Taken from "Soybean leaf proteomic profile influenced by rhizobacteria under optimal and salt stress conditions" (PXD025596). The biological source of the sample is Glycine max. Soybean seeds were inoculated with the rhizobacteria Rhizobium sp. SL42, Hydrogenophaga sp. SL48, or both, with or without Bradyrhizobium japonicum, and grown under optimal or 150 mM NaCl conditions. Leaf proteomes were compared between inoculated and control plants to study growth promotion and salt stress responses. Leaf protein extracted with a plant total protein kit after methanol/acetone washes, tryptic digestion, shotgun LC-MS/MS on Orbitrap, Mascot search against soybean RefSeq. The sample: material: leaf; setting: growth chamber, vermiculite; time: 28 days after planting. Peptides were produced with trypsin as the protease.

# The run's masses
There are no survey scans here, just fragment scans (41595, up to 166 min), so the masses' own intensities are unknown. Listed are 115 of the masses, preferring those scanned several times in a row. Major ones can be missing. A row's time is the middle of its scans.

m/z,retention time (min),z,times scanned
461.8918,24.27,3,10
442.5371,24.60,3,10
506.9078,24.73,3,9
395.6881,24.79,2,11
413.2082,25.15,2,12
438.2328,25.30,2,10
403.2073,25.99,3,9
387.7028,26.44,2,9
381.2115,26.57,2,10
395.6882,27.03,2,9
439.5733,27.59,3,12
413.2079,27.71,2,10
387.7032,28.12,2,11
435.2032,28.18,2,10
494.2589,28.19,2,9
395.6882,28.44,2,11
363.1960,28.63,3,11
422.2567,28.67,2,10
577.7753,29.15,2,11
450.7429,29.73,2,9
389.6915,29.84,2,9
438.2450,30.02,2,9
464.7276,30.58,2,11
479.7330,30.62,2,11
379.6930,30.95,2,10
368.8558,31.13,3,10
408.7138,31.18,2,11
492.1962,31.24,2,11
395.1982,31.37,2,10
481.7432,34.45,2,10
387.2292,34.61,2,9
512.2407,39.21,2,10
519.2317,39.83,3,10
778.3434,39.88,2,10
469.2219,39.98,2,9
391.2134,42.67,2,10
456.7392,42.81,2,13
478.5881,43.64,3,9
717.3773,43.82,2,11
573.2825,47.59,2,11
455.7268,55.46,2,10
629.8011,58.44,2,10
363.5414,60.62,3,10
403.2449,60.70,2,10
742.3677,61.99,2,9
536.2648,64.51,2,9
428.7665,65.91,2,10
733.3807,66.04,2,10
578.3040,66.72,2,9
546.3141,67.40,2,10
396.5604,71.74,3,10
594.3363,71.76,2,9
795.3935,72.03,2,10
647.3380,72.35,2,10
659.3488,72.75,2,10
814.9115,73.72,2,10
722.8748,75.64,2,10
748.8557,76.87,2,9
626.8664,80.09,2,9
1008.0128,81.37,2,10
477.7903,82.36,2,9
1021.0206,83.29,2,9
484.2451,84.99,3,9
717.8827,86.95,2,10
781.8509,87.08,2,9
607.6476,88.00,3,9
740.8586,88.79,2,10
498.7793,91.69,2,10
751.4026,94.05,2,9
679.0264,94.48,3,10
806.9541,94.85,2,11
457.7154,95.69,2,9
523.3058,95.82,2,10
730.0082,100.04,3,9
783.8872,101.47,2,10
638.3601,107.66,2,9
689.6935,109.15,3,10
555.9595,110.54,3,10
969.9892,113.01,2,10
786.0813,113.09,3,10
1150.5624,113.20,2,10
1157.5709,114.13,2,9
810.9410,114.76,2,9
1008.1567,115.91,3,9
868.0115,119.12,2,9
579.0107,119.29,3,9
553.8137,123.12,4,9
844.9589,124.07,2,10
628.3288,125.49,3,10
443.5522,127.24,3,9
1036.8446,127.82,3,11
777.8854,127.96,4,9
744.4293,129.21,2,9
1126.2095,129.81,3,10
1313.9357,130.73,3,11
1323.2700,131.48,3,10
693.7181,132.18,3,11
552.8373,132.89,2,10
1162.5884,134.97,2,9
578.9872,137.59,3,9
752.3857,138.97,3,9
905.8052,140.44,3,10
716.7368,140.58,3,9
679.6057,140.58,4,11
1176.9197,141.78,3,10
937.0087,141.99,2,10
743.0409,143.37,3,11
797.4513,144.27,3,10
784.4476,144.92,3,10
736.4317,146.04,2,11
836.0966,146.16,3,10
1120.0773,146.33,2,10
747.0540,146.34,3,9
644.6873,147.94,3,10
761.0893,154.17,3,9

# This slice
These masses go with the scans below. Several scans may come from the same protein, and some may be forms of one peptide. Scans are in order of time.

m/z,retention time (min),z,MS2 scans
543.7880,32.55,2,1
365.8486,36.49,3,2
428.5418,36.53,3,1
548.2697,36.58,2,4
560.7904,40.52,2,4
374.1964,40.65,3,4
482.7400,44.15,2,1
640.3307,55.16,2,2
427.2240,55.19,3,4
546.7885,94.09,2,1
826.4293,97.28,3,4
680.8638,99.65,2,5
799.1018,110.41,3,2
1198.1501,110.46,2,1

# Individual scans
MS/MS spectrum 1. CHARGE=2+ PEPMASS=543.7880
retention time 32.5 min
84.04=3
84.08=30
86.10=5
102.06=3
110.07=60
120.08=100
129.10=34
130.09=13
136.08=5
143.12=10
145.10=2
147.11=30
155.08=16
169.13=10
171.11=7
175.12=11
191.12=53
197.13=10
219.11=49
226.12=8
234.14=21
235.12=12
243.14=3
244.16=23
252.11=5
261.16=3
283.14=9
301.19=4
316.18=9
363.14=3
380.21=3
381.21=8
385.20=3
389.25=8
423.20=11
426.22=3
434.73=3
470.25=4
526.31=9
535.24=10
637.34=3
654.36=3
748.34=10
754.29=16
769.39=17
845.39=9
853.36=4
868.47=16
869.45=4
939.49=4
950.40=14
Identified fragments: 147.11 (y1 +K) | 389.25 (y3 +NK) | 526.31 (y4 +H) | 654.36 (y5 +Q) | 769.39 (y6 +D) | 385.20 (y6 2+) | 868.47 (y7 +V) | 434.73 (y7 2+) | 939.49 (y8 +A) | 470.25 (y8 2+) | 219.11 (b2 +FA) | 129.10 (y1-H2O) | 130.09 (y1-NH3) | 637.34 (y5-NH3) | 426.22 (y7-NH3 2+) | 191.12 (a2) | 143.12 (internal-AV-CO) | 171.11 (internal-AV) | 243.14 (internal-NK) | 252.11 (internal-HN) | 380.21 (internal-HNK) | 84.04 (imm. Q-NH3) | 84.08 (imm. K-NH3) | 110.07 (imm. H) | 120.08 (imm. F)
Sequence: FAVDQHNKK
Confidence: 0.98
Source protein: Cysteine proteinase inhibitor (N2, A0A0R0G8Z2)

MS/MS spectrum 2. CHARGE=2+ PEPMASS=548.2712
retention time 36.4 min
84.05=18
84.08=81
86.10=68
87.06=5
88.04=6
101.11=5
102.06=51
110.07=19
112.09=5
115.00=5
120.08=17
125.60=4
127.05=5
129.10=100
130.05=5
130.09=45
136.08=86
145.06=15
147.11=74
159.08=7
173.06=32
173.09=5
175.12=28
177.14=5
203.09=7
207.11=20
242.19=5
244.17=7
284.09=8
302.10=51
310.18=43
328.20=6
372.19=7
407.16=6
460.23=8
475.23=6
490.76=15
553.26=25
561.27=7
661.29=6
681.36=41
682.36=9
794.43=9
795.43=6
Identified fragments: 147.11 (y1 +K) | 310.18 (y2 +Y) | 553.26 (y4 +NE) | 681.36 (y5 +K) | 794.43 (y6 +I) | 490.76 (y8 2+ +GE) | 173.06 (b2 +DG) | 302.10 (b3 +E) | 129.10 (y1-H2O) | 130.09 (y1-NH3) | 284.09 (b3-H2O) | 88.04 (a1) | 145.06 (a2) | 242.19 (internal-IK) | 372.19 (internal-KNE) | 407.16 (internal-NEY) | 84.05 (imm. E-H2O) | 84.08 (imm. K-NH3) | 86.10 (imm. L/I) | 87.06 (imm. N) | 101.11 (imm. K) | 102.06 (imm. E) | 136.08 (imm. Y)
Sequence: DGEIKNEYK
Confidence: 0.99
Source protein: a variant or close relative of Cysteine proteinase inhibitor (N2, A0A0R0G8Z2)

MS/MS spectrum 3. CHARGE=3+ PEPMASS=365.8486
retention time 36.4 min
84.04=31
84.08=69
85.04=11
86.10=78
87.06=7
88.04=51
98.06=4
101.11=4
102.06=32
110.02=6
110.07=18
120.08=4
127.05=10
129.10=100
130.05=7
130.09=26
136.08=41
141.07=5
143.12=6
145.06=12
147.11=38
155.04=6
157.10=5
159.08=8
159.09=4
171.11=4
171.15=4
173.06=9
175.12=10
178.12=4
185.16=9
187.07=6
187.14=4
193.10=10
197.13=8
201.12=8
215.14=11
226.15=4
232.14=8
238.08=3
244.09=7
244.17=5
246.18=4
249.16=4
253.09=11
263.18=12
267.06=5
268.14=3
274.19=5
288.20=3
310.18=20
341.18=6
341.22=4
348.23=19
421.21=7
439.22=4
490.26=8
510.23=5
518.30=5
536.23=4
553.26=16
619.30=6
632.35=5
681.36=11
Same neutral mass as scan 2, at another charge and at about the same time. The peaks in common include scan 2's b2, y1, y2, y4 and y5.
Identified fragments: 147.11 (y1 +K) | 310.18 (y2 +Y) | 439.22 (y3 +E) | 553.26 (y4 +N) | 681.36 (y5 +K) | 341.18 (y5 2+) | 173.06 (b2 +DG) | 129.10 (y1-H2O) | 130.09 (y1-NH3) | 421.21 (y3-H2O) | 536.23 (y4-NH3) | 155.04 (b2-H2O) | 88.04 (a1) | 145.06 (a2) | 84.04 (imm. E-H2O) | 84.08 (imm. K-NH3) | 86.10 (imm. L/I) | 87.06 (imm. N) | 101.11 (imm. K) | 102.06 (imm. E) | 136.08 (imm. Y)
Sequence: DGEIKNEYK
Confidence: 0.99
Source protein: a variant or close relative of Cysteine proteinase inhibitor (N2, A0A0R0G8Z2)

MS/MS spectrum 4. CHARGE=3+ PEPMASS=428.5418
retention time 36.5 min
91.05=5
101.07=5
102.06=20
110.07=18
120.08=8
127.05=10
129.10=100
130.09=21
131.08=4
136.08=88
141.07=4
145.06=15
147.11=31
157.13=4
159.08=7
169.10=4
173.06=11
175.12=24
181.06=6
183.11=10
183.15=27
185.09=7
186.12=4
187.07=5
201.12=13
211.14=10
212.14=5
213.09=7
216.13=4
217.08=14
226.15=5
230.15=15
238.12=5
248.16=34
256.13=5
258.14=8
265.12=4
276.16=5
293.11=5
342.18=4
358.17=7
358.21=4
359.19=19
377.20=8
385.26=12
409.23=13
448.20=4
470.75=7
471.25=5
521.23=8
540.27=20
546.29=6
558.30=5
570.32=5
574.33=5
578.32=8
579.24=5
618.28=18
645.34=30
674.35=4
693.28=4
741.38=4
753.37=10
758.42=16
Identified fragments: 147.11 (y1 +K) | 248.16 (y2 +T) | 377.20 (y3 +E) | 540.27 (y4 +Y) | 753.37 (y6 +NV) | 173.06 (b2 +DG) | 129.10 (y1-H2O) | 130.09 (y1-NH3) | 230.15 (y2-H2O) | 359.19 (y3-H2O) | 145.06 (a2) | 102.06 (imm. E) | 136.08 (imm. Y)
Sequence: DGETKNVYETK
Confidence: 0.99
Source protein: Cysteine proteinase inhibitor (N2, A0A0R0G8Z2)

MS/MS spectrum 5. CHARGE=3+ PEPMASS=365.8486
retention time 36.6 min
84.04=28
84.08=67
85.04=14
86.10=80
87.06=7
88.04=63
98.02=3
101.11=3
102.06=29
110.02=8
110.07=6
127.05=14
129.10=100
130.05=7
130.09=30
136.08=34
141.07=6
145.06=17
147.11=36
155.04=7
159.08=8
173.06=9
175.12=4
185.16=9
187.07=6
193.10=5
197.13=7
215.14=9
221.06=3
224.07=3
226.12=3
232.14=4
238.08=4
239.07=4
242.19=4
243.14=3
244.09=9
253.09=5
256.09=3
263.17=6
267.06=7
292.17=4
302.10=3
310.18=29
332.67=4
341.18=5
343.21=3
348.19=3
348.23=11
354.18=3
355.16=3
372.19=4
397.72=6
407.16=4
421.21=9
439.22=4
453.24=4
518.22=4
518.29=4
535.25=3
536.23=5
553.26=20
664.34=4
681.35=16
The same precursor as scan 3 and at about the same time. Shared peaks include scan 3's b2, y1, y2, y3, y4, y5 and y5 2+.
Identified fragments: 147.11 (y1 +K) | 310.18 (y2 +Y) | 439.22 (y3 +E) | 553.26 (y4 +N) | 681.35 (y5 +K) | 341.18 (y5 2+) | 397.72 (y6 2+ +I) | 173.06 (b2 +DG) | 302.10 (b3 +E) | 129.10 (y1-H2O) | 130.09 (y1-NH3) | 292.17 (y2-H2O) | 421.21 (y3-H2O) | 535.25 (y4-H2O) | 536.23 (y4-NH3) | 332.67 (y5-NH3 2+) | 453.24 (y7-H2O 2+) | 155.04 (b2-H2O) | 88.04 (a1) | 145.06 (a2) | 159.08 (internal-GE-CO) | 187.07 (internal-GE) | 242.19 (internal-IK) | 243.14 (internal-KN) | 244.09 (internal-NE) | 354.18 (internal-KNE-H2O) | 372.19 (internal-KNE) | 407.16 (internal-NEY) | 84.04 (imm. E-H2O) | 84.08 (imm. K-NH3) | 86.10 (imm. L/I) | 87.06 (imm. N) | 101.11 (imm. K) | 102.06 (imm. E) | 136.08 (imm. Y)
Sequence: DGEIKNEYK
Confidence: 0.99
Source protein: a variant or close relative of Cysteine proteinase inhibitor (N2, A0A0R0G8Z2)

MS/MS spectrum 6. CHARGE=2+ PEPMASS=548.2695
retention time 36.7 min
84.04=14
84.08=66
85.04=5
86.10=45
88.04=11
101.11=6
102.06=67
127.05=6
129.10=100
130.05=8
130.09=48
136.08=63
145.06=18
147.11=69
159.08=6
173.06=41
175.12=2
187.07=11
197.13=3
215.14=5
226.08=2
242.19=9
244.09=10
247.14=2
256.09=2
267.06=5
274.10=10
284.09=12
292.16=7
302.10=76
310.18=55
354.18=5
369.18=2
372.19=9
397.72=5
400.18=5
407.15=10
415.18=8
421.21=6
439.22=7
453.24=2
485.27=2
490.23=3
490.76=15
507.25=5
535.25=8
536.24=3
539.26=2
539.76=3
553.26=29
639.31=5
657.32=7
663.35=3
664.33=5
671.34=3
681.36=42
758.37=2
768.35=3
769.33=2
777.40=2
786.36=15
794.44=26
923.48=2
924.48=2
Same neutral mass as scan 3, in a different charge state and at about the same time. Shared peaks include scan 3's b2, y1, y2, y3, y4 and y5.
Identified fragments: 147.11 (y1 +K) | 310.18 (y2 +Y) | 439.22 (y3 +E) | 553.26 (y4 +N) | 681.36 (y5 +K) | 794.44 (y6 +I) | 397.72 (y6 2+) | 923.48 (y7 +E) | 490.76 (y8 2+ +G) | 173.06 (b2 +DG) | 302.10 (b3 +E) | 415.18 (b4 +I) | 657.32 (b6 +KN) | 786.36 (b7 +E) | 129.10 (y1-H2O) | 130.09 (y1-NH3) | 292.16 (y2-H2O) | 421.21 (y3-H2O) | 535.25 (y4-H2O) | 536.24 (y4-NH3) | 663.35 (y5-H2O) | 664.33 (y5-NH3) | 453.24 (y7-H2O 2+) | 284.09 (b3-H2O) | 639.31 (b6-H2O) | 768.35 (b7-H2O) | 769.33 (b7-NH3) | 88.04 (a1) | 145.06 (a2) | 274.10 (a3) | 758.37 (a7) | 539.26 (precursor-H2O 2+) | 539.76 (precursor-NH3 2+) | 159.08 (internal-GE-CO) | 187.07 (internal-GE) | 226.08 (internal-NE-H2O) | 242.19 (internal-IK) | 244.09 (internal-NE) | 354.18 (internal-KNE-H2O) | 372.19 (internal-KNE) | 407.15 (internal-NEY) | 84.04 (imm. E-H2O) | 84.08 (imm. K-NH3) | 86.10 (imm. L/I) | 101.11 (imm. K) | 102.06 (imm. E) | 136.08 (imm. Y) | 924.48 (y7 13C)
Sequence: DGEIKNEYK
Confidence: 0.99
Source protein: a variant or close relative of Cysteine proteinase inhibitor (N2, A0A0R0G8Z2)

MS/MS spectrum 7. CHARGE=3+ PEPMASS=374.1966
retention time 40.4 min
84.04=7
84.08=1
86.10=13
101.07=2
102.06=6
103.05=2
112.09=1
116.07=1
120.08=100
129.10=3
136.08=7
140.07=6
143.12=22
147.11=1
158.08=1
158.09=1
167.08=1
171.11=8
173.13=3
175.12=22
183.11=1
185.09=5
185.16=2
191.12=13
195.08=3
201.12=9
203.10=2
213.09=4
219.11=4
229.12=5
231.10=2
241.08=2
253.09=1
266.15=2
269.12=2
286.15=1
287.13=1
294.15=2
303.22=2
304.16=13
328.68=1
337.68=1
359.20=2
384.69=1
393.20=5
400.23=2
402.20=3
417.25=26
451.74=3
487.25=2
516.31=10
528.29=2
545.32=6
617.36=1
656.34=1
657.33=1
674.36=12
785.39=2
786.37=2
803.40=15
Identified fragments: 175.12 (y1 +R) | 303.22 (y2 +K) | 545.32 (y4 +QN) | 674.36 (y5 +E) | 337.68 (y5 2+) | 803.40 (y6 +E) | 402.20 (y6 2+) | 451.74 (y7 2+ +V) | 487.25 (y8 2+ +A) | 219.11 (b2 +FA) | 158.09 (y1-NH3) | 400.23 (y3-NH3) | 528.29 (y4-NH3) | 656.34 (y5-H2O) | 657.33 (y5-NH3) | 328.68 (y5-H2O 2+) | 785.39 (y6-H2O) | 786.37 (y6-NH3) | 393.20 (y6-H2O 2+) | 191.12 (a2) | 143.12 (internal-AV-CO) | 171.11 (internal-AV) | 201.12 (internal-VE-CO) | 229.12 (internal-VE) | 84.04 (imm. E-H2O) | 84.08 (imm. K-NH3) | 101.07 (imm. Q) | 102.06 (imm. E) | 112.09 (imm. R-NH3) | 120.08 (imm. F)
Sequence: FAVEEQNKR
Confidence: 0.99
Source protein: Cysteine proteinase inhibitor (N2, A0A0R0G8Z2)

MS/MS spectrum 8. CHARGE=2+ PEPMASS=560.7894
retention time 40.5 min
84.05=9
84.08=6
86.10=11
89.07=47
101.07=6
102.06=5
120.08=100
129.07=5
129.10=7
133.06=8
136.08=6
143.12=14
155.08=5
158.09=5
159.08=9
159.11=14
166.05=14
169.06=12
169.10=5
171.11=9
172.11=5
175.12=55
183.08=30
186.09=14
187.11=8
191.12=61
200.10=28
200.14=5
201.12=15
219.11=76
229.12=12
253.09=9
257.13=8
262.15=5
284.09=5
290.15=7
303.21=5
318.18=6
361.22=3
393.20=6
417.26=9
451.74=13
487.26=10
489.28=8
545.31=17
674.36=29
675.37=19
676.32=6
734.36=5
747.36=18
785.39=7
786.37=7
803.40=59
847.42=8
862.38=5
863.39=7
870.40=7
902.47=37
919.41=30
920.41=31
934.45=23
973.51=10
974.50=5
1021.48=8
The same neutral mass as scan 7, in a different charge state and at about the same time. Shared peaks include that scan's b2, y1, y2, y4, y5, y6, y7 2+ and y8 2+.
Identified fragments: 175.12 (y1 +R) | 303.21 (y2 +K) | 417.26 (y3 +N) | 545.31 (y4 +Q) | 674.36 (y5 +E) | 803.40 (y6 +E) | 902.47 (y7 +V) | 451.74 (y7 2+) | 973.51 (y8 +A) | 487.26 (y8 2+) | 219.11 (b2 +FA) | 318.18 (b3 +V) | 158.09 (y1-NH3) | 785.39 (y6-H2O) | 786.37 (y6-NH3) | 393.20 (y6-H2O 2+) | 191.12 (a2) | 143.12 (internal-AV-CO) | 171.11 (internal-AV) | 201.12 (internal-VE-CO) | 229.12 (internal-VE) | 84.05 (imm. E-H2O) | 84.08 (imm. K-NH3) | 101.07 (imm. Q) | 102.06 (imm. E) | 120.08 (imm. F)
Sequence: FAVEEQNKR
Confidence: 0.99
Source protein: Cysteine proteinase inhibitor (N2, A0A0R0G8Z2)
Likely co-fragmented peptide: AQGDADSALDR (2+, m/z 559.76): 200.10 (b2) | 257.13 (b3) | 290.15 (y2) | 676.32 (y6) | 747.36 (y7) | 919.41 (y9)

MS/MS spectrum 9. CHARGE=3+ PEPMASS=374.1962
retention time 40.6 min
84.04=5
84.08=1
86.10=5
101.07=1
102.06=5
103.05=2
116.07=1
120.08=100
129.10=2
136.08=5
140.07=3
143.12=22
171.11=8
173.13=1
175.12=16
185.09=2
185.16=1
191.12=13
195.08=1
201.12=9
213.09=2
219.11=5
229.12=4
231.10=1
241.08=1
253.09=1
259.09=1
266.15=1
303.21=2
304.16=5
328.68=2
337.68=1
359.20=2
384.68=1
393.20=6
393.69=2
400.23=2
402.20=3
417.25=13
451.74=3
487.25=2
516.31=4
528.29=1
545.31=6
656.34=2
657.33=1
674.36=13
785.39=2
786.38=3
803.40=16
The same precursor as scan 7 and at about the same time. Recurring here: that scan's y2, y4, y5, y5 2+, y6, y6 2+, y7 2+ and y8 2+.
Identified fragments: 175.12 (y1 +R) | 303.21 (y2 +K) | 545.31 (y4 +QN) | 674.36 (y5 +E) | 337.68 (y5 2+) | 803.40 (y6 +E) | 402.20 (y6 2+) | 451.74 (y7 2+ +V) | 487.25 (y8 2+ +A) | 219.11 (b2 +FA) | 400.23 (y3-NH3) | 528.29 (y4-NH3) | 656.34 (y5-H2O) | 657.33 (y5-NH3) | 328.68 (y5-H2O 2+) | 785.39 (y6-H2O) | 786.38 (y6-NH3) | 393.20 (y6-H2O 2+) | 393.69 (y6-NH3 2+) | 191.12 (a2) | 143.12 (internal-AV-CO) | 171.11 (internal-AV) | 201.12 (internal-VE-CO) | 229.12 (internal-VE) | 231.10 (internal-EE-CO) | 241.08 (internal-EE-H2O) | 259.09 (internal-EE) | 84.04 (imm. E-H2O) | 84.08 (imm. K-NH3) | 101.07 (imm. Q) | 102.06 (imm. E) | 120.08 (imm. F)
Sequence: FAVEEQNKR
Confidence: 0.99
Source protein: Cysteine proteinase inhibitor (N2, A0A0R0G8Z2)

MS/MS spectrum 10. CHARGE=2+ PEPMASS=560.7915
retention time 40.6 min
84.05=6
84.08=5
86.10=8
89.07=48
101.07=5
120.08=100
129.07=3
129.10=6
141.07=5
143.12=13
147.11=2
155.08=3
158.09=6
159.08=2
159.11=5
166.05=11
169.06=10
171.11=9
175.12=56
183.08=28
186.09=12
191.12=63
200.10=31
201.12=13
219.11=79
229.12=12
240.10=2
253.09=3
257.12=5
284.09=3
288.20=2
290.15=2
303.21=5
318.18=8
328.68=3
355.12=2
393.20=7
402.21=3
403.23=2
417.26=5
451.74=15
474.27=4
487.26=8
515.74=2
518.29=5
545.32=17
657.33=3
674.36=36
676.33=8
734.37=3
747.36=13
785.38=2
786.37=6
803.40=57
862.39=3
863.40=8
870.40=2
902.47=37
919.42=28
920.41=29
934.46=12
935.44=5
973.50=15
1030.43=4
Same neutral mass as scan 7, in a different charge state and at about the same time. The peaks in common include scan 7's y1, y2, y4, y5, y6, y6 2+, y7 2+ and y8 2+.
Identified fragments: 175.12 (y1 +R) | 303.21 (y2 +K) | 417.26 (y3 +N) | 545.32 (y4 +Q) | 674.36 (y5 +E) | 803.40 (y6 +E) | 402.21 (y6 2+) | 902.47 (y7 +V) | 451.74 (y7 2+) | 973.50 (y8 +A) | 487.26 (y8 2+) | 219.11 (b2 +FA) | 318.18 (b3 +V) | 158.09 (y1-NH3) | 657.33 (y5-NH3) | 328.68 (y5-H2O 2+) | 786.37 (y6-NH3) | 393.20 (y6-H2O 2+) | 191.12 (a2) | 143.12 (internal-AV-CO) | 171.11 (internal-AV) | 201.12 (internal-VE-CO) | 229.12 (internal-VE) | 84.05 (imm. E-H2O) | 84.08 (imm. K-NH3) | 101.07 (imm. Q) | 120.08 (imm. F)
Sequence: FAVEEQNKR
Confidence: 0.99
Source protein: Cysteine proteinase inhibitor (N2, A0A0R0G8Z2)
Likely co-fragmented peptide: AQGDADSALDR (2+, m/z 559.76): 200.10 (b2) | 257.12 (b3) | 290.15 (y2) | 403.23 (y3) | 474.27 (y4) | 676.33 (y6) | 747.36 (y7) | 862.39 (y8) | 919.42 (y9)

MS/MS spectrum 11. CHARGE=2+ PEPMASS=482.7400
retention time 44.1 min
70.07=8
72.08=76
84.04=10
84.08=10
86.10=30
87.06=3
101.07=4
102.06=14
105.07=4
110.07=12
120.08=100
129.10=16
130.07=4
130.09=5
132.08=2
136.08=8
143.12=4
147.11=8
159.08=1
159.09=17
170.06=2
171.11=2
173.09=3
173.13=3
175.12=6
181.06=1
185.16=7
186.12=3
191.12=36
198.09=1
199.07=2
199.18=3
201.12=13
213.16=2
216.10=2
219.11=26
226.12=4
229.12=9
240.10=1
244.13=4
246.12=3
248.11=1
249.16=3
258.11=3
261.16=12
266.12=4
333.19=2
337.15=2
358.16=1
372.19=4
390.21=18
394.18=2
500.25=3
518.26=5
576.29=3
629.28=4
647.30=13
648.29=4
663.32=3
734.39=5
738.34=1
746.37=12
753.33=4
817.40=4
Relative to scan 8, this peptide measures about 156.10 Da lighter. Shared peaks include that scan's b2. Shifted by that mass: that scan's y2 to 147.11 (y1 here), y3 to 261.16 (y2 here), y5 to 518.26 (y4 here), y6 to 647.30 (y5 here), y7 to 746.37 (y6 here).
Identified fragments: 147.11 (y1 +K) | 261.16 (y2 +N) | 518.26 (y4 +EQ) | 647.30 (y5 +E) | 746.37 (y6 +V) | 817.40 (y7 +A) | 219.11 (b2 +FA) | 129.10 (y1-H2O) | 130.09 (y1-NH3) | 244.13 (y2-NH3) | 372.19 (y3-NH3) | 500.25 (y4-H2O) | 629.28 (y5-H2O) | 191.12 (a2) | 143.12 (internal-AV-CO) | 171.11 (internal-AV) | 201.12 (internal-VE-CO) | 229.12 (internal-VE) | 240.10 (internal-EQ-H2O) | 258.11 (internal-EQ) | 358.16 (internal-VEE) | 72.08 (imm. V) | 84.04 (imm. E-H2O) | 84.08 (imm. K-NH3) | 87.06 (imm. N) | 101.07 (imm. Q) | 102.06 (imm. E) | 120.08 (imm. F)
Sequence: FAVEEQNK
Confidence: 0.99
Source protein: Cysteine proteinase inhibitor (N2, A0A0R0G8Z2)

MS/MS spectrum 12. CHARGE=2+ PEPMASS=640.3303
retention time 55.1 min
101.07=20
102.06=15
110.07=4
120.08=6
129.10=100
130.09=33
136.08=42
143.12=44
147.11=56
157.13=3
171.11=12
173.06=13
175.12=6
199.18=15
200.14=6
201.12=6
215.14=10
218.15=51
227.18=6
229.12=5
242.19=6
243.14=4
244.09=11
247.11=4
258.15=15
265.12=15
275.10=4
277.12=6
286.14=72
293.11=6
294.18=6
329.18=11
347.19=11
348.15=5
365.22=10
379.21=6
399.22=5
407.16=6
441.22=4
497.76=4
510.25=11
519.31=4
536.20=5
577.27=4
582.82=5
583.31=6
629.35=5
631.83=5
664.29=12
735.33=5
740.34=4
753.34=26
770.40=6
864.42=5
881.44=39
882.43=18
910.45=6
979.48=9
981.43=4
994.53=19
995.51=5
Identified fragments: 147.11 (y1 +K) | 218.15 (y2 +A) | 347.19 (y3 +E) | 510.25 (y4 +Y) | 753.34 (y6 +NE) | 881.44 (y7 +K) | 441.22 (y7 2+) | 994.53 (y8 +I) | 497.76 (y8 2+) | 582.82 (y10 2+ +GL) | 173.06 (b2 +DG) | 286.14 (b3 +L) | 399.22 (b4 +I) | 770.40 (b7 +KNE) | 129.10 (y1-H2O) | 130.09 (y1-NH3) | 200.14 (y2-H2O) | 201.12 (y2-NH3) | 329.18 (y3-H2O) | 735.33 (y6-H2O) | 258.15 (a3) | 143.12 (internal-GL-CO) | 171.11 (internal-GL) | 199.18 (internal-LI-CO) | 227.18 (internal-LI) | 242.19 (internal-IK) | 244.09 (internal-NE) | 265.12 (internal-EY-CO) | 275.10 (internal-EY-H2O) | 293.11 (internal-EY) | 407.16 (internal-NEY) | 536.20 (internal-NEYE) | 102.06 (imm. E) | 136.08 (imm. Y) | 583.31 (y10 2+ 13C)
Sequence: DGLIKNEYEAK
Confidence: 0.99
Source protein: Cysteine proteinase inhibitor (N2, A0A0R0G8Z2)

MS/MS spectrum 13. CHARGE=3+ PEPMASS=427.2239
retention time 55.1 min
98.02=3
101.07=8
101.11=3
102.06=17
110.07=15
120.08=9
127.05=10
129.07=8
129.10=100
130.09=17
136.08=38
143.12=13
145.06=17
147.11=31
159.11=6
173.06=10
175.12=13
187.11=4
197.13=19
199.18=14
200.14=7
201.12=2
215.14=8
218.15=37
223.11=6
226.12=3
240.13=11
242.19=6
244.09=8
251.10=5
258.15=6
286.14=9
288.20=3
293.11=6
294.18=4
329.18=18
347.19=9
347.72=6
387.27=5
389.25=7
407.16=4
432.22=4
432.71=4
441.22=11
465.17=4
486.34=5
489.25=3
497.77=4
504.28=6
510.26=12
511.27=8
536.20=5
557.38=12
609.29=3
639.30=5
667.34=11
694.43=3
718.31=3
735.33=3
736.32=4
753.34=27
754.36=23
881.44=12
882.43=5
The same neutral mass as scan 12, at another charge and at about the same time. Recurring here: scan 12's y1, y2, y3, y4, y6, y7, y7 2+ and y8 2+.
Identified fragments: 147.11 (y1 +K) | 218.15 (y2 +A) | 347.19 (y3 +E) | 510.26 (y4 +Y) | 639.30 (y5 +E) | 753.34 (y6 +N) | 881.44 (y7 +K) | 441.22 (y7 2+) | 497.77 (y8 2+ +I) | 173.06 (b2 +DG) | 286.14 (b3 +L) | 129.10 (y1-H2O) | 130.09 (y1-NH3) | 200.14 (y2-H2O) | 201.12 (y2-NH3) | 329.18 (y3-H2O) | 735.33 (y6-H2O) | 736.32 (y6-NH3) | 432.22 (y7-H2O 2+) | 432.71 (y7-NH3 2+) | 489.25 (y8-NH3 2+) | 145.06 (a2) | 258.15 (a3) | 242.19 (internal-IK) | 244.09 (internal-NE) | 293.11 (internal-EY) | 407.16 (internal-NEY) | 536.20 (internal-NEYE) | 101.11 (imm. K) | 102.06 (imm. E) | 136.08 (imm. Y)
Sequence: DGLIKNEYEAK
Confidence: 0.99
Source protein: Cysteine proteinase inhibitor (N2, A0A0R0G8Z2)

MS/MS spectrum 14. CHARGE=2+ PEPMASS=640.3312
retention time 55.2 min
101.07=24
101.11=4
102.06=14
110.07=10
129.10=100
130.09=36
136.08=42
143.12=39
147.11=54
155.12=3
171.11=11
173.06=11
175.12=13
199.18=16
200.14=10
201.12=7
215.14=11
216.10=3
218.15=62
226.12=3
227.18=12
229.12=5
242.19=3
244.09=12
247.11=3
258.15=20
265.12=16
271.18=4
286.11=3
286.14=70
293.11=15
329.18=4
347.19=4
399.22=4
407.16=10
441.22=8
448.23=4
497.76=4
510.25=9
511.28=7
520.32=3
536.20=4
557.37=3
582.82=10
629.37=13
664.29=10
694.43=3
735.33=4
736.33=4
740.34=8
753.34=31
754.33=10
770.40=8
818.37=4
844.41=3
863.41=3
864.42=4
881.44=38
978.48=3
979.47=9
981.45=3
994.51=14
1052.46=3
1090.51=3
The same precursor as scan 12 and at about the same time. Recurring here: scan 12's y3, y4, y6, y7, y7 2+, y8, y8 2+ and y10 2+.
Identified fragments: 147.11 (y1 +K) | 218.15 (y2 +A) | 347.19 (y3 +E) | 510.25 (y4 +Y) | 753.34 (y6 +NE) | 881.44 (y7 +K) | 441.22 (y7 2+) | 994.51 (y8 +I) | 497.76 (y8 2+) | 582.82 (y10 2+ +GL) | 173.06 (b2 +DG) | 286.14 (b3 +L) | 399.22 (b4 +I) | 770.40 (b7 +KNE) | 129.10 (y1-H2O) | 130.09 (y1-NH3) | 200.14 (y2-H2O) | 201.12 (y2-NH3) | 329.18 (y3-H2O) | 735.33 (y6-H2O) | 863.41 (y7-H2O) | 864.42 (y7-NH3) | 258.15 (a3) | 143.12 (internal-GL-CO) | 171.11 (internal-GL) | 199.18 (internal-LI-CO) | 216.10 (internal-NE-CO) | 227.18 (internal-LI) | 242.19 (internal-IK) | 244.09 (internal-NE) | 265.12 (internal-EY-CO) | 293.11 (internal-EY) | 407.16 (internal-NEY) | 536.20 (internal-NEYE) | 101.11 (imm. K) | 102.06 (imm. E) | 136.08 (imm. Y)
Sequence: DGLIKNEYEAK
Confidence: 0.99
Source protein: Cysteine proteinase inhibitor (N2, A0A0R0G8Z2)

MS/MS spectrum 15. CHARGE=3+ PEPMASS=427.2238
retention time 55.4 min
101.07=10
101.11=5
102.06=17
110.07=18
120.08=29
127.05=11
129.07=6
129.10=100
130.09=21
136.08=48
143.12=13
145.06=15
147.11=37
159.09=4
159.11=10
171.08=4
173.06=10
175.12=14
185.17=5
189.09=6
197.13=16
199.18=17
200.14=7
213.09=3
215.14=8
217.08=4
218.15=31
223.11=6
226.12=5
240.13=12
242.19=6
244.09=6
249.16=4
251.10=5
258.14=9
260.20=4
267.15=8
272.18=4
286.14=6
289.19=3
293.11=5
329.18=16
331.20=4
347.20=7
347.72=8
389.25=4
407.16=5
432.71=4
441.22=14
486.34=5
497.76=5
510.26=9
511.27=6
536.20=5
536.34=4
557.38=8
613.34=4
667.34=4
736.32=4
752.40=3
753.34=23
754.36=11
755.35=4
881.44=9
Same precursor as scan 13 and at about the same time. Recurring here: that scan's y1, y2, y3, y4, y6, y7, y7 2+ and y8 2+.
Identified fragments: 147.11 (y1 +K) | 218.15 (y2 +A) | 347.20 (y3 +E) | 510.26 (y4 +Y) | 753.34 (y6 +NE) | 881.44 (y7 +K) | 441.22 (y7 2+) | 497.76 (y8 2+ +I) | 173.06 (b2 +DG) | 286.14 (b3 +L) | 129.10 (y1-H2O) | 130.09 (y1-NH3) | 200.14 (y2-H2O) | 329.18 (y3-H2O) | 736.32 (y6-NH3) | 432.71 (y7-NH3 2+) | 752.40 (b7-H2O) | 145.06 (a2) | 258.14 (a3) | 407.16 (internal-NEY) | 536.20 (internal-NEYE) | 101.11 (imm. K) | 102.06 (imm. E) | 136.08 (imm. Y)
Sequence: DGLIKNEYEAK
Confidence: 0.99
Source protein: Cysteine proteinase inhibitor (N2, A0A0R0G8Z2)

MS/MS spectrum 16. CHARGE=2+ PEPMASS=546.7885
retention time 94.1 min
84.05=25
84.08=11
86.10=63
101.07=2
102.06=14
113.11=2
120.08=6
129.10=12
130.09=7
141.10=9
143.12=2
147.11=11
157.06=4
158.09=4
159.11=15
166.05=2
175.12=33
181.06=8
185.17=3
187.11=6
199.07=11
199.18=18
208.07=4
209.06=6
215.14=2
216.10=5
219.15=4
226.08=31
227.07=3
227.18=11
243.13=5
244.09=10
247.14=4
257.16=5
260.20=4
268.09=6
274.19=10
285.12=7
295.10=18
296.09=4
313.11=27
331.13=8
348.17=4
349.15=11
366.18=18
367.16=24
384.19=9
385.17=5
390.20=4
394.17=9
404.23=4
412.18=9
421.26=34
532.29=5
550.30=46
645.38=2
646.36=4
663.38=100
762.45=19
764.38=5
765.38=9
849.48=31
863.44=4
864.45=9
Identified fragments: 175.12 (y1 +R) | 274.19 (y2 +V) | 421.26 (y3 +F) | 550.30 (y4 +E) | 663.38 (y5 +L) | 762.45 (y6 +V) | 849.48 (y7 +S) | 244.09 (b2 +EN) | 331.13 (b3 +S) | 158.09 (y1-NH3) | 257.16 (y2-NH3) | 404.23 (y3-NH3) | 532.29 (y4-H2O) | 646.36 (y5-NH3) | 226.08 (b2-H2O) | 227.07 (b2-NH3) | 313.11 (b3-H2O) | 412.18 (b4-H2O) | 102.06 (a1) | 216.10 (a2) | 159.11 (internal-SV-CO) | 187.11 (internal-SV) | 215.14 (internal-LE-CO) | 219.15 (internal-FV-CO) | 243.13 (internal-LE) | 247.14 (internal-FV) | 390.20 (internal-LEF) | 84.05 (imm. E-H2O) | 86.10 (imm. L/I) | 120.08 (imm. F)
Sequence: ENSVLEFVR
Confidence: 0.99
Source protein: Cysteine proteinase inhibitor (N2, A0A0R0G8Z2)

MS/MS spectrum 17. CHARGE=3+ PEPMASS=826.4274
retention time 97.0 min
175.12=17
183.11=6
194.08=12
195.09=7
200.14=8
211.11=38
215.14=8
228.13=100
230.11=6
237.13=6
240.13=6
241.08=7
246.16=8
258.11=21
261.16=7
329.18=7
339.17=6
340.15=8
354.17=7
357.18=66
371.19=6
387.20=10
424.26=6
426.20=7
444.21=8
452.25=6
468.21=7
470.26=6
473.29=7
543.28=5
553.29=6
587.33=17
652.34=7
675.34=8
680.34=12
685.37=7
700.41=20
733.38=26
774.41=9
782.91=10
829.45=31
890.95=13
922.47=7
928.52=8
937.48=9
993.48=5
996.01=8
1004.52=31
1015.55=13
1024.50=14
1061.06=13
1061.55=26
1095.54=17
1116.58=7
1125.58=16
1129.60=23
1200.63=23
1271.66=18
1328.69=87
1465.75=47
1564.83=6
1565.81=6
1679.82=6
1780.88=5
Identified fragments: 175.12 (y1 +R) | 246.16 (y2 +A) | 473.29 (y4 +NL) | 587.33 (y5 +N) | 700.41 (y6 +I) | 829.45 (y7 +E) | 928.52 (y8 +V) | 1015.55 (y9 +S) | 1129.60 (y10 +N) | 1200.63 (y11 +A) | 1271.66 (y12 +A) | 1328.69 (y13 +G) | 1465.75 (y14 +H) | 733.38 (y14 2+) | 1564.83 (y15 +V) | 782.91 (y15 2+) | 1780.88 (y17 +TD) | 890.95 (y17 2+) | 1004.52 (y20 2+ +GGI) | 1061.06 (y21 2+ +L) | 1125.58 (y22 2+ +E) | 228.13 (b2 +VQ) | 357.18 (b3 +E) | 470.26 (b4 +L) | 1116.58 (b22 2+) | 996.01 (y20-NH3 2+) | 211.11 (b2-NH3) | 339.17 (b3-H2O) | 340.15 (b3-NH3) | 452.25 (b4-H2O) | 200.14 (a2) | 329.18 (a3) | 195.09 (internal-HG) | 215.14 (internal-IT) | 230.11 (internal-QE-CO) | 237.13 (internal-VH) | 258.11 (internal-QE) | 371.19 (internal-QEL) | 1061.55 (y21 2+ 13C)
Sequence: VQELGGITDVHGAANSVEINNLAR
Confidence: 0.99
Source protein: Cysteine proteinase inhibitor (N2, A0A0R0G8Z2)

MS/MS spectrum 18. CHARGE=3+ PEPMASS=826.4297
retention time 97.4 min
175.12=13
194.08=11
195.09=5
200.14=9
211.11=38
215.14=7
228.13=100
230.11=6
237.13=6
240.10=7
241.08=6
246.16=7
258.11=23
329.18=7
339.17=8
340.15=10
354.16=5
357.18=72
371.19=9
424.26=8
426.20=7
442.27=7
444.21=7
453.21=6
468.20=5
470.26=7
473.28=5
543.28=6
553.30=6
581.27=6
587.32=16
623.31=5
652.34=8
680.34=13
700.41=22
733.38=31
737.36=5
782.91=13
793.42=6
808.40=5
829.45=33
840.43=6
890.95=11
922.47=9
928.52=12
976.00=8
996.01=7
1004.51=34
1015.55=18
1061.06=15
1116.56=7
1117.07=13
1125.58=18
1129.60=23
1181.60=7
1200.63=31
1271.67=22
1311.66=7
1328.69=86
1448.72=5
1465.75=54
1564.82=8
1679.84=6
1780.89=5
Same precursor as scan 17 and at about the same time. Recurring here: scan 17's y14 2+, y15, y15 2+, y17, y17 2+, y20 2+, y21 2+ and y22 2+.
Identified fragments: 175.12 (y1 +R) | 246.16 (y2 +A) | 473.28 (y4 +NL) | 587.32 (y5 +N) | 700.41 (y6 +I) | 829.45 (y7 +E) | 928.52 (y8 +V) | 1015.55 (y9 +S) | 1129.60 (y10 +N) | 1200.63 (y11 +A) | 1271.67 (y12 +A) | 1328.69 (y13 +G) | 1465.75 (y14 +H) | 733.38 (y14 2+) | 1564.82 (y15 +V) | 782.91 (y15 2+) | 1679.84 (y16 +D) | 840.43 (y16 2+) | 1780.89 (y17 +T) | 890.95 (y17 2+) | 976.00 (y19 2+ +GI) | 1004.51 (y20 2+ +G) | 1061.06 (y21 2+ +L) | 1125.58 (y22 2+ +E) | 228.13 (b2 +VQ) | 357.18 (b3 +E) | 470.26 (b4 +L) | 1116.56 (b22 2+) | 1311.66 (y13-NH3) | 1448.72 (y14-NH3) | 1117.07 (y22-NH3 2+) | 211.11 (b2-NH3) | 339.17 (b3-H2O) | 340.15 (b3-NH3) | 200.14 (a2) | 329.18 (a3) | 442.27 (a4) | 195.09 (internal-HG) | 215.14 (internal-IT) | 230.11 (internal-QE-CO) | 237.13 (internal-VH) | 240.10 (internal-QE-H2O) | 258.11 (internal-QE) | 371.19 (internal-QEL) | 453.21 (internal-TDVH)
Sequence: VQELGGITDVHGAANSVEINNLAR
Confidence: 0.99
Source protein: Cysteine proteinase inhibitor (N2, A0A0R0G8Z2)

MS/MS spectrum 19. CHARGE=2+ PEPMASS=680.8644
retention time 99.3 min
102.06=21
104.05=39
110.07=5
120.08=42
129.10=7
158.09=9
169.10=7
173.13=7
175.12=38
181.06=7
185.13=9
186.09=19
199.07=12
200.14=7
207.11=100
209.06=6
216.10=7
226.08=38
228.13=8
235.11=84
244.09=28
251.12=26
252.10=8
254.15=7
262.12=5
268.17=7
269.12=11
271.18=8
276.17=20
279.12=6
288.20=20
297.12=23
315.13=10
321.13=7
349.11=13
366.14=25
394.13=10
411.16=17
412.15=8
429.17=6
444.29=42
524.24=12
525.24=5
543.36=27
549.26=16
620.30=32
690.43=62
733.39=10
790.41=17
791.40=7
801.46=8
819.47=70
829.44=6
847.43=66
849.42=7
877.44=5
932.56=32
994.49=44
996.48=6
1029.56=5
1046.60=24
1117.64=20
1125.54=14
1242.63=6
Identified fragments: 175.12 (y1 +R) | 288.20 (y2 +I) | 444.29 (y4 +GV) | 543.36 (y5 +V) | 690.43 (y6 +F) | 819.47 (y7 +E) | 932.56 (y8 +L) | 1046.60 (y9 +N) | 1117.64 (y10 +A) | 244.09 (b2 +EN) | 315.13 (b3 +A) | 429.17 (b4 +N) | 158.09 (y1-NH3) | 271.18 (y2-NH3) | 801.46 (y7-H2O) | 226.08 (b2-H2O) | 297.12 (b3-H2O) | 411.16 (b4-H2O) | 412.15 (b4-NH3) | 524.24 (b5-H2O) | 525.24 (b5-NH3) | 102.06 (a1) | 216.10 (a2) | 186.09 (internal-NA) | 200.14 (internal-NL-CO) | 228.13 (internal-NL) | 120.08 (imm. F)
Sequence: ENANLEFVGVIR
Confidence: 0.99
Source protein: Cysteine proteinase inhibitor (N2, A0A0R0G8Z2)

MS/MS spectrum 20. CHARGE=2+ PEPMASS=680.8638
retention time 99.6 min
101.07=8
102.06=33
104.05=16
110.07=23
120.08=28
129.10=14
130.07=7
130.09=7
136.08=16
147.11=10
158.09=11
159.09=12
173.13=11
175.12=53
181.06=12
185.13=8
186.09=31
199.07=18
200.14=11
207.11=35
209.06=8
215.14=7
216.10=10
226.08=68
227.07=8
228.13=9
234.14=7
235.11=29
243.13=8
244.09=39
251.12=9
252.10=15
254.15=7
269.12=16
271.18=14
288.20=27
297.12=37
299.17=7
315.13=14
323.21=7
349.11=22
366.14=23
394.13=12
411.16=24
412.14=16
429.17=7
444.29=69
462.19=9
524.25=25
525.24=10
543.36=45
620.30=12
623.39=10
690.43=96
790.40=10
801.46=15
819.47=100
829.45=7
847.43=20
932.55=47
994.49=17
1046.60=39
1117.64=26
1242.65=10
Same precursor as scan 19 and at about the same time. The peaks in common include scan 19's y2, y4, y5, y6, y7, y8, y9 and y10.
Identified fragments: 175.12 (y1 +R) | 288.20 (y2 +I) | 444.29 (y4 +GV) | 543.36 (y5 +V) | 690.43 (y6 +F) | 819.47 (y7 +E) | 932.55 (y8 +L) | 1046.60 (y9 +N) | 1117.64 (y10 +A) | 244.09 (b2 +EN) | 315.13 (b3 +A) | 429.17 (b4 +N) | 158.09 (y1-NH3) | 271.18 (y2-NH3) | 801.46 (y7-H2O) | 226.08 (b2-H2O) | 227.07 (b2-NH3) | 297.12 (b3-H2O) | 411.16 (b4-H2O) | 412.14 (b4-NH3) | 524.25 (b5-H2O) | 102.06 (a1) | 216.10 (a2) | 186.09 (internal-NA) | 200.14 (internal-NL-CO) | 215.14 (internal-LE-CO) | 228.13 (internal-NL) | 243.13 (internal-LE) | 299.17 (internal-ANL) | 120.08 (imm. F)
Sequence: ENANLEFVGVIR
Confidence: 0.99
Source protein: Cysteine proteinase inhibitor (N2, A0A0R0G8Z2)

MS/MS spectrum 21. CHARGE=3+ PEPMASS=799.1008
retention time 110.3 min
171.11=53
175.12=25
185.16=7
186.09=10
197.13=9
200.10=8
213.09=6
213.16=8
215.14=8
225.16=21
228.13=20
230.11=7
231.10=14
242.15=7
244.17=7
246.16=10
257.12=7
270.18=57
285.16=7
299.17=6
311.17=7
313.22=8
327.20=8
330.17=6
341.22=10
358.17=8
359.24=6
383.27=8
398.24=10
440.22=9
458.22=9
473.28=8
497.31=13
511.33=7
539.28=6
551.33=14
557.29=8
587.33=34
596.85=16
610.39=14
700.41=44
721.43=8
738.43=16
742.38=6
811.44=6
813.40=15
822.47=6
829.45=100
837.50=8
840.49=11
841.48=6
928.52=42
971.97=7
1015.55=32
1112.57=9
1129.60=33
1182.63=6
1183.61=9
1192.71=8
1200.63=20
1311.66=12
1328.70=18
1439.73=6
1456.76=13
Identified fragments: 175.12 (y1 +R) | 246.16 (y2 +A) | 359.24 (y3 +L) | 473.28 (y4 +N) | 587.33 (y5 +N) | 700.41 (y6 +I) | 829.45 (y7 +E) | 928.52 (y8 +V) | 1015.55 (y9 +S) | 1129.60 (y10 +N) | 1200.63 (y11 +A) | 1328.70 (y13 +GA) | 1456.76 (y14 +Q) | 171.11 (b2 +VA) | 270.18 (b3 +V) | 383.27 (b4 +L) | 497.31 (b6 +GG) | 610.39 (b7 +I) | 840.49 (b9 +TE) | 811.44 (y7-H2O) | 1112.57 (y10-NH3) | 1182.63 (y11-H2O) | 1183.61 (y11-NH3) | 1311.66 (y13-NH3) | 1439.73 (y14-NH3) | 822.47 (b9-H2O) | 185.16 (internal-VL-CO) | 186.09 (internal-QG) | 197.13 (internal-IT-H2O) | 200.10 (internal-GAA) | 213.09 (internal-TE-H2O) | 213.16 (internal-VL) | 215.14 (internal-IT) | 228.13 (internal-VQ) | 231.10 (internal-TE) | 257.12 (internal-QGA) | 285.16 (internal-VQG) | 299.17 (internal-NLA) | 327.20 (internal-VLGG) | 330.17 (internal-TEV) | 341.22 (internal-AVLG) | 458.22 (internal-TEVQ)
Sequence: VAVLGGITEVQGAANSVEINNLAR
Confidence: 0.99
Source protein: a variant or close relative of Cysteine proteinase inhibitor (N2, A0A0R0G8Z2)

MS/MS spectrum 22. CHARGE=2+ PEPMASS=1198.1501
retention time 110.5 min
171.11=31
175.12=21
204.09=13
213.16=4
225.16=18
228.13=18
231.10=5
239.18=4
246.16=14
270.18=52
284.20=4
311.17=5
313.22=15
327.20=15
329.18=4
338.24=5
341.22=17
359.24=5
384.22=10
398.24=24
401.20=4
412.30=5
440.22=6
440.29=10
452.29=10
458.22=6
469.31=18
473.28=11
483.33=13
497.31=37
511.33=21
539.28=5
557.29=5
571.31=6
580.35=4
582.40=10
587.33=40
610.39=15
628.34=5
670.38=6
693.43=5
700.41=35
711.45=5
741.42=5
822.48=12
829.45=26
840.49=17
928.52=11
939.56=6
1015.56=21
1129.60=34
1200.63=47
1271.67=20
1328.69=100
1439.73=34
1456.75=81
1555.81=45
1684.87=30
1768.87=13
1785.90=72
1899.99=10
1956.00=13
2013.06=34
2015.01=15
Same neutral mass as scan 21, in a different charge state and at about the same time. Recurring here: that scan's y6, y7, y8, y9, y10, y11, y13 and y14.
Identified fragments: 175.12 (y1 +R) | 246.16 (y2 +A) | 359.24 (y3 +L) | 473.28 (y4 +N) | 587.33 (y5 +N) | 700.41 (y6 +I) | 829.45 (y7 +E) | 928.52 (y8 +V) | 1015.56 (y9 +S) | 1129.60 (y10 +N) | 1200.63 (y11 +A) | 1271.67 (y12 +A) | 1328.69 (y13 +G) | 1456.75 (y14 +Q) | 1555.81 (y15 +V) | 1684.87 (y16 +E) | 1785.90 (y17 +T) | 1956.00 (y19 +GI) | 171.11 (b2 +VA) | 270.18 (b3 +V) | 440.29 (b5 +LG) | 497.31 (b6 +G) | 610.39 (b7 +I) | 840.49 (b9 +TE) | 939.56 (b10 +V) | 1439.73 (y14-NH3) | 1768.87 (y17-NH3) | 693.43 (b8-H2O) | 822.48 (b9-H2O) | 469.31 (a6) | 213.16 (internal-VL) | 228.13 (internal-VQ) | 231.10 (internal-TE) | 284.20 (internal-AVL) | 327.20 (internal-VLGG) | 329.18 (internal-GGIT) | 341.22 (internal-AVLG) | 458.22 (internal-TEVQ)
Sequence: VAVLGGITEVQGAANSVEINNLAR
Confidence: 0.99
Source protein: a variant or close relative of Cysteine proteinase inhibitor (N2, A0A0R0G8Z2)

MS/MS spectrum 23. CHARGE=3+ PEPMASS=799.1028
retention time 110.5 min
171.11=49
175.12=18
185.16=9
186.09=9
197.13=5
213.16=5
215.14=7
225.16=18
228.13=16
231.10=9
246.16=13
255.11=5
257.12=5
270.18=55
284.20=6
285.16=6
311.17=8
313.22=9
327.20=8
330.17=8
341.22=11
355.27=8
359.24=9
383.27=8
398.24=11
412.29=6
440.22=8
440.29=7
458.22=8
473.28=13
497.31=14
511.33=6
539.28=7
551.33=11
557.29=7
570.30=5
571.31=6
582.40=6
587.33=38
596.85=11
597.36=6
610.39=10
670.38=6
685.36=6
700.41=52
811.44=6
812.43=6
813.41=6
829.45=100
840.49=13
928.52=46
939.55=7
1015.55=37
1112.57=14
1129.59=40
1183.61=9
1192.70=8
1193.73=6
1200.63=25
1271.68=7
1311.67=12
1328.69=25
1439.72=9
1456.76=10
Same neutral mass as scan 22, at another charge and at about the same time. Shared peaks include that scan's y7, y8, y9, y10, y11, y12, y13 and y14.
Identified fragments: 175.12 (y1 +R) | 246.16 (y2 +A) | 359.24 (y3 +L) | 473.28 (y4 +N) | 587.33 (y5 +N) | 700.41 (y6 +I) | 829.45 (y7 +E) | 928.52 (y8 +V) | 1015.55 (y9 +S) | 1129.59 (y10 +N) | 1200.63 (y11 +A) | 1271.68 (y12 +A) | 1328.69 (y13 +G) | 1456.76 (y14 +Q) | 171.11 (b2 +VA) | 270.18 (b3 +V) | 383.27 (b4 +L) | 440.29 (b5 +G) | 497.31 (b6 +G) | 610.39 (b7 +I) | 939.55 (b10 +TEV) | 570.30 (y5-NH3) | 811.44 (y7-H2O) | 812.43 (y7-NH3) | 1112.57 (y10-NH3) | 1183.61 (y11-NH3) | 1311.67 (y13-NH3) | 1439.72 (y14-NH3) | 355.27 (a4) | 412.29 (a5) | 582.40 (a7) | 185.16 (internal-VL-CO) | 186.09 (internal-QG) | 197.13 (internal-IT-H2O) | 213.16 (internal-VL) | 215.14 (internal-IT) | 228.13 (internal-VQ) | 231.10 (internal-TE) | 257.12 (internal-QGA) | 284.20 (internal-AVL) | 285.16 (internal-VQG) | 327.20 (internal-VLGG) | 330.17 (internal-TEV) | 341.22 (internal-AVLG) | 458.22 (internal-TEVQ)
Sequence: VAVLGGITEVQGAANSVEINNLAR
Confidence: 0.99
Source protein: a variant or close relative of Cysteine proteinase inhibitor (N2, A0A0R0G8Z2)

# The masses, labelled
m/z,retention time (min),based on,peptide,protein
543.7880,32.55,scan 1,FAVDQHNKK,Cysteine proteinase inhibitor (A0A0R0G8Z2)
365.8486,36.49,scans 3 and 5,DGEIKNEYK,a variant or close relative of Cysteine proteinase inhibitor (A0A0R0G8Z2)
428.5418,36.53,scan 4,DGETKNVYETK,Cysteine proteinase inhibitor (A0A0R0G8Z2)
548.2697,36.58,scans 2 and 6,DGEIKNEYK,a variant or close relative of Cysteine proteinase inhibitor (A0A0R0G8Z2)
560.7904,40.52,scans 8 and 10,FAVEEQNKR,Cysteine proteinase inhibitor (A0A0R0G8Z2)
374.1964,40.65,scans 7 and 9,FAVEEQNKR,Cysteine proteinase inhibitor (A0A0R0G8Z2)
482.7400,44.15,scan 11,FAVEEQNK,Cysteine proteinase inhibitor (A0A0R0G8Z2)
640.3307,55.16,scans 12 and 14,DGLIKNEYEAK,Cysteine proteinase inhibitor (A0A0R0G8Z2)
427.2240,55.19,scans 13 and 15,DGLIKNEYEAK,Cysteine proteinase inhibitor (A0A0R0G8Z2)
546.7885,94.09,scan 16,ENSVLEFVR,Cysteine proteinase inhibitor (A0A0R0G8Z2)
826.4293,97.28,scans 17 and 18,VQELGGITDVHGAANSVEINNLAR,Cysteine proteinase inhibitor (A0A0R0G8Z2)
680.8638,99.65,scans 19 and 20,ENANLEFVGVIR,Cysteine proteinase inhibitor (A0A0R0G8Z2)
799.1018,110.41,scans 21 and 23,VAVLGGITEVQGAANSVEINNLAR,a variant or close relative of Cysteine proteinase inhibitor (A0A0R0G8Z2)
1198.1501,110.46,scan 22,VAVLGGITEVQGAANSVEINNLAR,a variant or close relative of Cysteine proteinase inhibitor (A0A0R0G8Z2)

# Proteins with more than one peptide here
- Scans 1, 2, 3, 4, 5, 6, 7, 8, 9, 10, 11, 12, 13, 14, 15, 16, 17, 18, 19, 20, 21, 22 and 23: 10 peptides of Cysteine proteinase inhibitor (N2, A0A0R0G8Z2) or of its close relatives.